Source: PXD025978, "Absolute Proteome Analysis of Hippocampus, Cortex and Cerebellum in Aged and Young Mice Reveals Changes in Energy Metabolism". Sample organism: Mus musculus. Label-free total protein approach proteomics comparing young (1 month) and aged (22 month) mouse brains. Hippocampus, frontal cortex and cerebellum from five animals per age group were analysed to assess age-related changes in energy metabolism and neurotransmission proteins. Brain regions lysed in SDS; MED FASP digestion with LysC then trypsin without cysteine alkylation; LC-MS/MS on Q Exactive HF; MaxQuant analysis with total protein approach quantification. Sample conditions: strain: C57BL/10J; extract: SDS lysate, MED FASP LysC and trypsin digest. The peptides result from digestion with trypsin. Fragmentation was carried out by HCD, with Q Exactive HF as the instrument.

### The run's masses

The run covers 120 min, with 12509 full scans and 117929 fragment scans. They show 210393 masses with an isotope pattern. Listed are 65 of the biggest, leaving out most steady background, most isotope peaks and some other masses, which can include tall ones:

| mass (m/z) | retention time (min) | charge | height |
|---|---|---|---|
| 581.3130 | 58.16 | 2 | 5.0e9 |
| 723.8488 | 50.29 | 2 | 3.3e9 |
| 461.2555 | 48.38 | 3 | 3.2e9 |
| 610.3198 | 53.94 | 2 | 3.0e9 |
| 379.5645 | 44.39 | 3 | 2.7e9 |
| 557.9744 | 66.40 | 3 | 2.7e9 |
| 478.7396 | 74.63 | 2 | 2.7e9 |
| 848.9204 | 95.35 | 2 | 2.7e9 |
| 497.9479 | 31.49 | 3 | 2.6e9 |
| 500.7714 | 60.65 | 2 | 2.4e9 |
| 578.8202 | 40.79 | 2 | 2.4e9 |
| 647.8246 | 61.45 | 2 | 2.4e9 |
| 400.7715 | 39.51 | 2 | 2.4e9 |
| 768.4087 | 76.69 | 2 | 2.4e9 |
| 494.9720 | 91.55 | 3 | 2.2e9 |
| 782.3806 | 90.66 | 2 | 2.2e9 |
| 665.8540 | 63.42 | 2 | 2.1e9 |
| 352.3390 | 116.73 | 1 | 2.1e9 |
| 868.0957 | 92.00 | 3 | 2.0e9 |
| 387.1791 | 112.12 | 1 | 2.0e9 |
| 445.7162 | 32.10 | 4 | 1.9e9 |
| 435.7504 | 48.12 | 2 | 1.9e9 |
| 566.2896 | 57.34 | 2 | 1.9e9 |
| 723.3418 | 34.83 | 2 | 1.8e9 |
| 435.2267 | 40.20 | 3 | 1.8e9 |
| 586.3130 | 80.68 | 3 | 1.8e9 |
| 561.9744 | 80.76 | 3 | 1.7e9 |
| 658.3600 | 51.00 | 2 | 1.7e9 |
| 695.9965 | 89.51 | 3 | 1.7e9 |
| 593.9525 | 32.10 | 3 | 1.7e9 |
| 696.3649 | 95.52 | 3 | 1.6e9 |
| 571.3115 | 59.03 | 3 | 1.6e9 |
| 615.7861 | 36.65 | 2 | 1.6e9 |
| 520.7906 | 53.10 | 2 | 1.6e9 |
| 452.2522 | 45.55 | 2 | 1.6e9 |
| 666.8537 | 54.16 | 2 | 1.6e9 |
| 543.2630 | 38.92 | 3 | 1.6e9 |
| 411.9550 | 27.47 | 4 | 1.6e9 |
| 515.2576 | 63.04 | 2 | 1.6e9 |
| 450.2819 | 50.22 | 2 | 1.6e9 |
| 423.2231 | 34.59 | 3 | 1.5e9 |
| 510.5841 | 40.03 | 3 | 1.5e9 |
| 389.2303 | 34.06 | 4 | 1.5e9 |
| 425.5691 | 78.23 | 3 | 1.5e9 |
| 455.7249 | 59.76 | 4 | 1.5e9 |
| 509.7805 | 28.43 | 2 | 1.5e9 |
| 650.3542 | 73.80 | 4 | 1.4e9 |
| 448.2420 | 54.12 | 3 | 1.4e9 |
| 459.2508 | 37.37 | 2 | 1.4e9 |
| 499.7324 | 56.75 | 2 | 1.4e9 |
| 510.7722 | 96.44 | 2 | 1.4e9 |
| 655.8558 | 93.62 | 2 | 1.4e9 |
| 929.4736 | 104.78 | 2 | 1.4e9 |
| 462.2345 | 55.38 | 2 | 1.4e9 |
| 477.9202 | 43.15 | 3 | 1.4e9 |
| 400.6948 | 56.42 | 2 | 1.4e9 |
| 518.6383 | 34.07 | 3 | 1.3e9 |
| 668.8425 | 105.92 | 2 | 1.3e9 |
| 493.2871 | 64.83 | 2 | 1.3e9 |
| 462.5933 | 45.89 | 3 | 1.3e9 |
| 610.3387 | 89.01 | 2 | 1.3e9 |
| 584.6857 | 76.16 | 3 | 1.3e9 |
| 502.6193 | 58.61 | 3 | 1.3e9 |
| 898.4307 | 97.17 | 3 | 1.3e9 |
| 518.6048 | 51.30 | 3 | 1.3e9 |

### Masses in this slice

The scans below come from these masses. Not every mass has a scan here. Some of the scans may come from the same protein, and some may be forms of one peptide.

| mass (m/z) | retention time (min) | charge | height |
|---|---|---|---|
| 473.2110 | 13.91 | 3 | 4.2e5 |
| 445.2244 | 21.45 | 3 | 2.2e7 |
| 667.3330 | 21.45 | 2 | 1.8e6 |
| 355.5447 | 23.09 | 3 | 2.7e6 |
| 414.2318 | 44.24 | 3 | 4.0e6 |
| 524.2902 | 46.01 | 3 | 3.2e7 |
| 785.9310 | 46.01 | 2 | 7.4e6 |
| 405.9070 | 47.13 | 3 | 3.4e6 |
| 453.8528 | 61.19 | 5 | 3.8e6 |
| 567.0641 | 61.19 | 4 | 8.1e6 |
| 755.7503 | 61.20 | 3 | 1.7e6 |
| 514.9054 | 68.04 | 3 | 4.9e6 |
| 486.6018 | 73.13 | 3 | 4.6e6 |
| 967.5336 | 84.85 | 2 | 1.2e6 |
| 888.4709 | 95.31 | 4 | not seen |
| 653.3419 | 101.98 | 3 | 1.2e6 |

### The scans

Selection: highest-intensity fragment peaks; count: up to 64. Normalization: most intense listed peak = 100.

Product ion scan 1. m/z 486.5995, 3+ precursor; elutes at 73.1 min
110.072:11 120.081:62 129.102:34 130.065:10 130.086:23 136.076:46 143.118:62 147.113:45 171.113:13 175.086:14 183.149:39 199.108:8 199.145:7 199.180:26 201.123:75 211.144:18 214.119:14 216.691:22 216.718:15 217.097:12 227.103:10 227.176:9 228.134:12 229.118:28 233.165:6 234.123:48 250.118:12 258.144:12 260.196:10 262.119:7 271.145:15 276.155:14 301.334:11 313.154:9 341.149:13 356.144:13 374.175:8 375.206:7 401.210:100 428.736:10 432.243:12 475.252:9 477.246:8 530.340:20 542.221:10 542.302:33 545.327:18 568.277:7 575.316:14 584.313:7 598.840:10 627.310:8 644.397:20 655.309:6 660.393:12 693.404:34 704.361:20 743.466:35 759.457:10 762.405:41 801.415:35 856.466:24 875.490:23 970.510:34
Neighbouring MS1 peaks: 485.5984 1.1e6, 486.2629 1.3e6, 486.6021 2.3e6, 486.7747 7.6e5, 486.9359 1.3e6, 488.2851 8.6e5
Putative peptide: NFLINYYNRIK
Certainty: 99%
Could also be: none
What each peak is: 147.11 [y1 +K], 260.20 [y2 +I], 530.34 [y4 +NR], 693.40 [y5 +Y], 856.47 [y6 +Y], 428.74 [y6 2+], 970.51 [y7 +N], 542.30 [y8 2+ +I], 598.84 [y9 2+ +L], 262.12 [b2 +NF], 375.21 [b3 +L], 129.10 [y1-H2O], 130.09 [y1-NH3], 477.25 [y7-NH3 2+], 584.31 [b5-H2O], 234.12 [a2], 120.08 [immonium F], 136.08 [immonium Y]

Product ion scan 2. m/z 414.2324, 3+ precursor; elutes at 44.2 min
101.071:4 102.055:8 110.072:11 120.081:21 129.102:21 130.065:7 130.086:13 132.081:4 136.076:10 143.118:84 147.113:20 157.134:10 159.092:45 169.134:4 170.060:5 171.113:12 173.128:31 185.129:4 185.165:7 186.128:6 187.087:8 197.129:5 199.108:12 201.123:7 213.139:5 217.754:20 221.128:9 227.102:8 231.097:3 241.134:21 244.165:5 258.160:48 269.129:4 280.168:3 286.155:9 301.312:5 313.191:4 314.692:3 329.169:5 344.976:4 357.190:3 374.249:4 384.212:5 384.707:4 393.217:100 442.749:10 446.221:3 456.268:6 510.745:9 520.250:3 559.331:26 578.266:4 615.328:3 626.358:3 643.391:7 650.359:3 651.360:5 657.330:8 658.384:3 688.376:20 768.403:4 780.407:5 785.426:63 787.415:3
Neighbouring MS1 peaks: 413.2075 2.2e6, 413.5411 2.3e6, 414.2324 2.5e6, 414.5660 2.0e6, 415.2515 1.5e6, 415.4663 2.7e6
Putative peptide: GLWVPEGQRAK
Certainty: 99%
Could also be: none
What each peak is: 147.11 [y1 +K], 374.25 [y3 +RA], 559.33 [y5 +GQ], 280.17 [y5 2+], 688.38 [y6 +E], 785.43 [y7 +P], 393.22 [y7 2+], 442.75 [y8 2+ +V], 171.11 [b2 +GL], 357.19 [b3 +W], 456.27 [b4 +V], 129.10 [y1-H2O], 130.09 [y1-NH3], 201.12 [y2-NH3], 768.40 [y7-NH3], 384.21 [y7-H2O 2+], 384.71 [y7-NH3 2+], 143.12 [a2], 169.13 [int(VP-CO)], 197.13 [int(VP)], 199.11 [int(PE-CO)], 227.10 [int(PE)], 258.16 [int(WV-CO)], 286.16 [int(WV)], 101.07 [immonium Q], 102.06 [immonium E], 159.09 [immonium W]

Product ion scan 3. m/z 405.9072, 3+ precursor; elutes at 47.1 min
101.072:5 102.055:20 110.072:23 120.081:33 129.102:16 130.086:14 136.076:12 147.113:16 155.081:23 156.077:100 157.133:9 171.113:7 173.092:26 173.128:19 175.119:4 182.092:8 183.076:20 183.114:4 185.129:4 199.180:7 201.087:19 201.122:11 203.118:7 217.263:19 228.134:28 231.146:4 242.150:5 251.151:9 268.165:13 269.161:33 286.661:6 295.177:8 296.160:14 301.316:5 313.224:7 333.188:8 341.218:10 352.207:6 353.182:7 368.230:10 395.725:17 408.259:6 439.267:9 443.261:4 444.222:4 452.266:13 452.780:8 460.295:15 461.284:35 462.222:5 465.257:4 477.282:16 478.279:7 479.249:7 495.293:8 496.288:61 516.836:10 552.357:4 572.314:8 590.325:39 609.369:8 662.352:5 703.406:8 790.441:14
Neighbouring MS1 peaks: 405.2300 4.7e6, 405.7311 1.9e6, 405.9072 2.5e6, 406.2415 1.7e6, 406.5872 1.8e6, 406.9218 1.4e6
Putative peptide: QALLSLEGTRK
Certainty: 99%
Could also be: none
What each peak is: 147.11 [y1 +K], 461.28 [y4 +GTR], 231.15 [y4 2+], 590.33 [y5 +E], 703.41 [y6 +L], 352.21 [y6 2+], 790.44 [y7 +S], 395.73 [y7 2+], 452.27 [y8 2+ +L], 129.10 [y1-H2O], 130.09 [y1-NH3], 572.31 [y5-H2O], 286.66 [y5-H2O 2+], 443.26 [y8-H2O 2+], 182.09 [b2-H2O], 183.08 [b2-NH3], 295.18 [b3-H2O], 296.16 [b3-NH3], 408.26 [b4-H2O], 495.29 [b5-H2O], 101.07 [a1], 444.22 [int(EGTR)], 102.06 [immonium E]

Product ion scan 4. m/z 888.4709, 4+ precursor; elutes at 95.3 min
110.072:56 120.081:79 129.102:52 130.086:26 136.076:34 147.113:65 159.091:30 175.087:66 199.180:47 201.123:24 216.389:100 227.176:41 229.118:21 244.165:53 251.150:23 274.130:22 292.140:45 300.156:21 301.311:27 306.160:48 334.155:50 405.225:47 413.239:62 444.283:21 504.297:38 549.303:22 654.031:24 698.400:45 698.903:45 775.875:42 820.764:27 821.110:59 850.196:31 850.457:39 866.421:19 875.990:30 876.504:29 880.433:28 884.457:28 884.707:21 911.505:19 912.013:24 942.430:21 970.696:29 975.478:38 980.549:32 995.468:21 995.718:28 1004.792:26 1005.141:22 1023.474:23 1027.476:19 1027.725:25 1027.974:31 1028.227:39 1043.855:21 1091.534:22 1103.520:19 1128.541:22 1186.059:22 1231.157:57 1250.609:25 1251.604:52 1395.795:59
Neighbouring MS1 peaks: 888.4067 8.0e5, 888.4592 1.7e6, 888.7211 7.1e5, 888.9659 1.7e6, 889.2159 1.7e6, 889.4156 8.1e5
Putative peptide: GPHLVQSDGTVPFWAHAGNAIPSADQIRIAPSLK
Certainty: 90%
Could also be: none
What each peak is: 147.11 [y1 +K], 444.28 [y4 +PSL], 1395.80 [y13], 698.40 [y13 2+], 875.99 [y17 2+], 911.51 [y18 2+ +A], 820.76 [y23 3+], 292.14 [b3 +GPH], 405.23 [b4 +L], 504.30 [b5 +V], 1091.53 [b11], 129.10 [y1-H2O], 130.09 [y1-NH3], 274.13 [b3-H2O], 110.07 [immonium H], 120.08 [immonium F], 159.09 [immonium W], 698.90 [y13 2+ iso1], 912.01 [y18 2+ iso1]

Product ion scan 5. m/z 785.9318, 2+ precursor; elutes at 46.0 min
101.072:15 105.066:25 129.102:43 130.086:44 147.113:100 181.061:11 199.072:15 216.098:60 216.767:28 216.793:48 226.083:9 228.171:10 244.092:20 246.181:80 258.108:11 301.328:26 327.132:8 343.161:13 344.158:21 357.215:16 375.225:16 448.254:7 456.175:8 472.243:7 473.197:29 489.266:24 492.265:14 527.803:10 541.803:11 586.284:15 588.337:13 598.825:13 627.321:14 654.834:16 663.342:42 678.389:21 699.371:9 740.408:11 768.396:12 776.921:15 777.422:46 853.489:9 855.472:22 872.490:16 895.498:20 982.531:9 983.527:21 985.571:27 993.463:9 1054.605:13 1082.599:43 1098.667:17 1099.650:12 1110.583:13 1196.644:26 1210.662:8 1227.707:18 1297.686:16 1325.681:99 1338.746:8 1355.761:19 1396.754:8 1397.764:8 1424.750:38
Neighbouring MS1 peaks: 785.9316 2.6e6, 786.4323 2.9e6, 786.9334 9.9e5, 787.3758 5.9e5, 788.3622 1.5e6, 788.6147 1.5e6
Putative peptide: SQQEILRQVNEVK
Certainty: 99%
Could also be: none
What each peak is: 147.11 [y1 +K], 246.18 [y2 +V], 375.23 [y3 +E], 489.27 [y4 +N], 588.34 [y5 +V], 872.49 [y7 +RQ], 985.57 [y8 +L], 1098.67 [y9 +I], 1227.71 [y10 +E], 1355.76 [y11 +Q], 678.39 [y11 2+], 216.10 [b2 +SQ], 344.16 [b3 +Q], 473.20 [b4 +E], 586.28 [b5 +I], 699.37 [b6 +L], 855.47 [b7 +R], 983.53 [b8 +Q], 492.27 [b8 2+], 1082.60 [b9 +V], 541.80 [b9 2+], 1196.64 [b10 +N], 598.83 [b10 2+], 1325.68 [b11 +E], 663.34 [b11 2+], 1424.75 [b12 +V], 129.10 [y1-H2O], 130.09 [y1-NH3], 228.17 [y2-H2O], 357.22 [y3-H2O], 472.24 [y4-NH3], 1210.66 [y10-NH3], 1338.75 [y11-NH3], 199.07 [b2-NH3], 327.13 [b3-NH3], 456.18 [b4-NH3], 654.83 [b11-NH3 2+], 1054.61 [a9], 1297.69 [a11], 1396.75 [a12], 776.92 [p-H2O 2+], 777.42 [p-NH3 2+], 226.08 [int(NE-H2O)], 244.09 [int(NE)], 258.11 [int(QE)], 343.16 [int(VNE)], 101.07 [immonium Q], 1397.76 [a12 iso1]

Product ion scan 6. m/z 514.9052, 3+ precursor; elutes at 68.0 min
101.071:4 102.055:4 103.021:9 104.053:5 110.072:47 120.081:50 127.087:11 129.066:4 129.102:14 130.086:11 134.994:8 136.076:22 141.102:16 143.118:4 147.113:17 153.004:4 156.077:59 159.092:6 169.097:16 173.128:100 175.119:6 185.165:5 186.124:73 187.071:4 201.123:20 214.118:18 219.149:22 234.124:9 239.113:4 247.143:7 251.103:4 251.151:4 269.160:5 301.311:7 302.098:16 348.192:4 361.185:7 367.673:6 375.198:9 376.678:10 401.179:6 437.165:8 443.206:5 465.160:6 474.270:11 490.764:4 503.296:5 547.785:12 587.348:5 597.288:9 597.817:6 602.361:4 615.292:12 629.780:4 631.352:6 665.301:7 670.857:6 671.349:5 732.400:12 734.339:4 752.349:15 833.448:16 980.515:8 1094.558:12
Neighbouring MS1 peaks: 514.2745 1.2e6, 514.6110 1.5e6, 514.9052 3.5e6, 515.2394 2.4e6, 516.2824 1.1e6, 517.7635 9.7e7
Putative peptide: NVADDYIHTAACLH
Certainty: 99%
Could also be: none
What each peak is: 156.08 [y1 +H], 269.16 [y2 +L], 443.21 [y4 +AC], 615.29 [y6 +TA], 752.35 [y7 +H], 376.68 [y7 2+], 629.78 [y11 2+], 665.30 [y12 2+ +A], 214.12 [b2 +NV], 251.15 [y2-H2O], 734.34 [y7-H2O], 367.67 [y7-H2O 2+], 186.12 [a2], 302.10 [int(ADD)], 465.16 [int(ADDY)], 110.07 [immonium H], 136.08 [immonium Y]

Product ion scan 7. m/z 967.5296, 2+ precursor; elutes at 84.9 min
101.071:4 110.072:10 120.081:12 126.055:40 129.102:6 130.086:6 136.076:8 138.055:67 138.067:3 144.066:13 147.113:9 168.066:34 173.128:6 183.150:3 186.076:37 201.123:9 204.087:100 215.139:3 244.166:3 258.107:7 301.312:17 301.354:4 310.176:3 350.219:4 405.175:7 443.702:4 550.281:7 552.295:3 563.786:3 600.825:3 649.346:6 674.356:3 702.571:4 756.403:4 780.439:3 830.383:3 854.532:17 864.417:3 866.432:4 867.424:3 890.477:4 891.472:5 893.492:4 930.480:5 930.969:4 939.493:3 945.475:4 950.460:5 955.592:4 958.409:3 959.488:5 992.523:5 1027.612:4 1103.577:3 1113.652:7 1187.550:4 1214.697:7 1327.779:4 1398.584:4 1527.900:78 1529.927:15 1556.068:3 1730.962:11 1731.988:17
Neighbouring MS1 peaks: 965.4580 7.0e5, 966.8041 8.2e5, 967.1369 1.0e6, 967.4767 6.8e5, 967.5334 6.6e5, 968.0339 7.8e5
Putative peptide: no peptide assigned

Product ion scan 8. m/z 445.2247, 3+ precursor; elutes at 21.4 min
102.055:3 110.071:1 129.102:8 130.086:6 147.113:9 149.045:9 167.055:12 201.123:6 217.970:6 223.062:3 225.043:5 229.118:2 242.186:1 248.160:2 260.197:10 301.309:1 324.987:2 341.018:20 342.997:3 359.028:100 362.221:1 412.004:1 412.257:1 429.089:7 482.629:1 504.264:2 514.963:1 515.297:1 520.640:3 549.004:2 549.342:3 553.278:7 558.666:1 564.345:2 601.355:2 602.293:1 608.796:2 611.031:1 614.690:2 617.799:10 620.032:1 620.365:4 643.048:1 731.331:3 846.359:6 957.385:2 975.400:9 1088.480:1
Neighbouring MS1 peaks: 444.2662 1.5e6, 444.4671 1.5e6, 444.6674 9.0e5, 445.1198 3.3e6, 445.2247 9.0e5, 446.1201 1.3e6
Putative peptide: VEGRVSSDEDLK
Certainty: 90%
Could also be: none
What each peak is: 147.11 [y1 +K], 260.20 [y2 +L], 504.26 [y4 +ED], 553.28 [y10 2+], 617.80 [y11 2+ +E], 229.12 [b2 +VE], 129.10 [y1-H2O], 130.09 [y1-NH3], 242.19 [y2-H2O], 608.80 [y11-H2O 2+], 201.12 [a2], 102.06 [immonium E]

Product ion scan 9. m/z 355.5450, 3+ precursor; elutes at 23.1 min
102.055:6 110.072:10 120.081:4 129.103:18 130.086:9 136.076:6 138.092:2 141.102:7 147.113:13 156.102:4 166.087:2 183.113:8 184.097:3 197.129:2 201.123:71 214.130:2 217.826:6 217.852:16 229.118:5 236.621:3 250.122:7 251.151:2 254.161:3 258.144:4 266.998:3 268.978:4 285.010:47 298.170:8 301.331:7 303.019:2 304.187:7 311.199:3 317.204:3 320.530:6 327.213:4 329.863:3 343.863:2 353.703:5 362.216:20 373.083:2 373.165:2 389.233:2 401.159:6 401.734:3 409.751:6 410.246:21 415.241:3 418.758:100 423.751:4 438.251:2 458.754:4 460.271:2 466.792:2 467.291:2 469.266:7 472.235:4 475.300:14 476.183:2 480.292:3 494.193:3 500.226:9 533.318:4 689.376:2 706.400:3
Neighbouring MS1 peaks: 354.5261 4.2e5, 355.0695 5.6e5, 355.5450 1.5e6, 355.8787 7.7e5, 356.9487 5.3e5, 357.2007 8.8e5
Putative peptide: DLLYRRTK
Certainty: 80%
Could also be: something unlisted, 20%
What each peak is: 147.11 [y1 +K], 362.22 [y5 2+], 418.76 [y6 2+ +L], 475.30 [y7 2+ +L], 317.20 [y7 3+], 229.12 [b2 +DL], 129.10 [y1-H2O], 130.09 [y1-NH3], 706.40 [y5-NH3], 353.70 [y5-NH3 2+], 409.75 [y6-H2O 2+], 410.25 [y6-NH3 2+], 466.79 [y7-NH3 2+], 201.12 [a2], 136.08 [immonium Y], 467.29 [y7-NH3 2+ iso1]

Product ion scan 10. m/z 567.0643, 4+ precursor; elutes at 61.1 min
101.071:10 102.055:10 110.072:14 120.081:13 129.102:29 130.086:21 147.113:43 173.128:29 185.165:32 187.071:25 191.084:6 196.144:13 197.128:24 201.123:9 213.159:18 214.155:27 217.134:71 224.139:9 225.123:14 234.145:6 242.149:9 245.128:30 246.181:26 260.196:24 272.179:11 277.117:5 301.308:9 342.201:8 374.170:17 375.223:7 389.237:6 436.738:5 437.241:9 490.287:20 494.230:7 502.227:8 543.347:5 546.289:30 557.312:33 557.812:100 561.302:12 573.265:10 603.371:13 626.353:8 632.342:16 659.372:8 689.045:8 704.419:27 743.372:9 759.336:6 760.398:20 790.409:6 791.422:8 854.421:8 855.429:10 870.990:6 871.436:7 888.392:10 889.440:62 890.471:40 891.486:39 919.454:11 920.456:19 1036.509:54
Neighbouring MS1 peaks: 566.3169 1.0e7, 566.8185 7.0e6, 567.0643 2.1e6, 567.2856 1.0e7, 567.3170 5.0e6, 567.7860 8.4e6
Putative peptide: TVSTHEVFLQRLSSHPVLSK
Certainty: 90%
Could also be: none
What each peak is: 147.11 [y1 +K], 234.15 [y2 +S], 543.35 [y5 +PVL], 272.18 [y5 2+], 375.22 [y10 3+], 626.35 [y11 2+ +Q], 689.05 [y18 3+], 201.12 [b2 +TV], 129.10 [y1-H2O], 130.09 [y1-NH3], 173.13 [a2], 101.07 [immonium Q], 102.06 [immonium E], 110.07 [immonium H], 120.08 [immonium F]
Further peaks fit a co-eluting peptide: VLEMLPGSASK, 2+, precursor 566.31. Ions: 213.16 [b2], 342.20 [b3], 546.29 [y6], 659.37 [y7], 790.41 [y8], 919.45 [y9]

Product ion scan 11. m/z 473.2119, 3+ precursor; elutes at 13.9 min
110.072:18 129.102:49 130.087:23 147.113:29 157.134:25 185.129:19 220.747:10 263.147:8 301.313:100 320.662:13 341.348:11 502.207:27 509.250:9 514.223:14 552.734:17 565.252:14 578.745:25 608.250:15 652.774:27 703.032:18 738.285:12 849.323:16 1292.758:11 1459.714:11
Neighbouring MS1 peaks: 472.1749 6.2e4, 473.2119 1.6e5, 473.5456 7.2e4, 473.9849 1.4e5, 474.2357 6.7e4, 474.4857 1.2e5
Putative peptide: LAETHQQECCQK
Certainty: 99%
Could also be: none
What each peak is: 147.11 [y1 +K], 738.29 [y6], 502.21 [y8 2+ +HQ], 552.73 [y9 2+ +T], 652.77 [y11 2+ +AE], 185.13 [b2 +LA], 129.10 [y1-H2O], 130.09 [y1-NH3], 849.32 [y7-NH3], 608.25 [y10-H2O 2+], 157.13 [a2], 110.07 [immonium H]

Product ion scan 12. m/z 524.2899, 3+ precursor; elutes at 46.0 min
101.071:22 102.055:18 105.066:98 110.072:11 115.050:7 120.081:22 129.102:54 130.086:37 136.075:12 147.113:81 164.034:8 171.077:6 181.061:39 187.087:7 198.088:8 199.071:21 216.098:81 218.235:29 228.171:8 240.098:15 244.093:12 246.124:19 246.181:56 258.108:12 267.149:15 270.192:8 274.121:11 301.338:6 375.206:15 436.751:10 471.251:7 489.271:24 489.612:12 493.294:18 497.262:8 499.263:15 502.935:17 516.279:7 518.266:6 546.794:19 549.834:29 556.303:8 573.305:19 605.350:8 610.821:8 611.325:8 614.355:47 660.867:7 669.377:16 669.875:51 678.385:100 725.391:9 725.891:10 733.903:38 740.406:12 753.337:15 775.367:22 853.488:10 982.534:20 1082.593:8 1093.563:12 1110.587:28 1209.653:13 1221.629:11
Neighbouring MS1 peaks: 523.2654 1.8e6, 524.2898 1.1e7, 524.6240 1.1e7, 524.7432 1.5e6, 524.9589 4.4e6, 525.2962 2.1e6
Same neutral mass as scan 5, at another charge and at about the same time. The peaks in common include scan 5's b2, b9, y1, y2, y4 and y11 2+.
Putative peptide: SQQEILRQVNEVK
Certainty: 99%
Could also be: none
What each peak is: 147.11 [y1 +K], 246.18 [y2 +V], 489.27 [y4 +NE], 436.75 [y7 2+ +RQV], 493.29 [y8 2+ +L], 549.83 [y9 2+ +I], 614.36 [y10 2+ +E], 678.39 [y11 2+ +Q], 216.10 [b2 +SQ], 1082.59 [b9], 129.10 [y1-H2O], 130.09 [y1-NH3], 228.17 [y2-H2O], 471.25 [y4-H2O], 605.35 [y10-H2O 2+], 669.38 [y11-H2O 2+], 669.88 [y11-NH3 2+], 733.90 [y12-NH3 2+], 198.09 [b2-H2O], 199.07 [b2-NH3], 240.10 [int(QE-H2O)], 244.09 [int(NE)], 258.11 [int(QE)], 270.19 [int(LR)], 101.07 [immonium Q], 102.06 [immonium E]

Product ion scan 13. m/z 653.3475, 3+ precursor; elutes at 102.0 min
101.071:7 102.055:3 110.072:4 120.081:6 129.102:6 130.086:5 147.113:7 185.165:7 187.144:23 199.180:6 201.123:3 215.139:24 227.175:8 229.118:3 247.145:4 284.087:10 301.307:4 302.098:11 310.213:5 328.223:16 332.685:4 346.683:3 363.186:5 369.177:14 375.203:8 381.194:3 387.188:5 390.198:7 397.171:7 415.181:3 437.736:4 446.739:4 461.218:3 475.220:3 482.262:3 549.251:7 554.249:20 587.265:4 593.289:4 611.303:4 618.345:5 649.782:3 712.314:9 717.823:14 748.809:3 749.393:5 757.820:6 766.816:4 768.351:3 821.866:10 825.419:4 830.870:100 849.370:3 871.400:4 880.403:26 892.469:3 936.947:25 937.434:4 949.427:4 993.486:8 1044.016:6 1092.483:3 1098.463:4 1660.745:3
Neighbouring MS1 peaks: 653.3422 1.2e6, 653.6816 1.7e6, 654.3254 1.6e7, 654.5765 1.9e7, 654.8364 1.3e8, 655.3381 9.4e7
Putative peptide: HARNNVSLLQSCIDLFK
Certainty: 90%
Could also be: none
What each peak is: 147.11 [y1 +K], 825.42 [y7], 593.29 [b5], 346.68 [b6 2+ +V], 390.20 [b7 2+ +S], 892.47 [b8 +L], 446.74 [b8 2+], 129.10 [y1-H2O], 130.09 [y1-NH3], 618.35 [y5-NH3], 381.19 [b7-H2O 2+], 437.74 [b8-H2O 2+], 101.07 [immonium Q], 110.07 [immonium H], 120.08 [immonium F]

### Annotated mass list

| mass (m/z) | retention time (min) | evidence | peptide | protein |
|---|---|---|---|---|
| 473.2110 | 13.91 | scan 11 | LAETHQQECCQK | Snx5 |
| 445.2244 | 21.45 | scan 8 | VEGRVSSDEDLK | Snx5 |
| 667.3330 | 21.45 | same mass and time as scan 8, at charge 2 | VEGRVSSDEDLK | Snx5 |
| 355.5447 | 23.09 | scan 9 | DLLYRRTK (uncertain) | Snx5, if the peptide is right |
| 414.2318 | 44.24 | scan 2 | GLWVPEGQRAK | Cspg4 |
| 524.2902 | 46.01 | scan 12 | SQQEILRQVNEVK | Lman1 |
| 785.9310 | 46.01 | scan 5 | SQQEILRQVNEVK | Lman1 |
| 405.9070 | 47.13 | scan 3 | QALLSLEGTRK | Cspg4 |
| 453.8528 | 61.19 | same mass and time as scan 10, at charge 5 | TVSTHEVFLQRLSSHPVLSK | Snx5 |
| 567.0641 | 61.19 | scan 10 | TVSTHEVFLQRLSSHPVLSK | Snx5 |
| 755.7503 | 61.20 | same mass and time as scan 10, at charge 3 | TVSTHEVFLQRLSSHPVLSK | Snx5 |
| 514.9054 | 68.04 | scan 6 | NVADDYIHTAACLH | Snx5 |
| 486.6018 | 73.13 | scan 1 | NFLINYYNRIK | Snx5 |
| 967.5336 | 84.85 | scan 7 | unlabelled | - |
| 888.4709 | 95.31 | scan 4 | GPHLVQSDGTVPFWAHAGNAIPSADQIRIAPSLK | Lman1 |
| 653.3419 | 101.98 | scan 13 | HARNNVSLLQSCIDLFK | Snx5 |

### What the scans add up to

- Scans 1, 6, 8, 10, 11 and 13: 6 peptides of Sorting nexin-5 (Snx5, Q9D8U8). These scans cover residues 139-158, 214-224, 239-252, 279-290, 338-349 and 386-402 of its 404 residues. Scan 9 may belong here too.
- Scans 2 and 3: 2 peptides of Chondroitin sulfate proteoglycan 4 (Cspg4, Q8VHY0). These scans cover residues 1584-1594 and 1717-1727 of its 2327 residues.
- Scans 4, 5 and 12: 2 peptides of Protein ERGIC-53 (Lman1, Q9D0F3). These scans cover residues 62-95 and 403-415 of its 517 residues.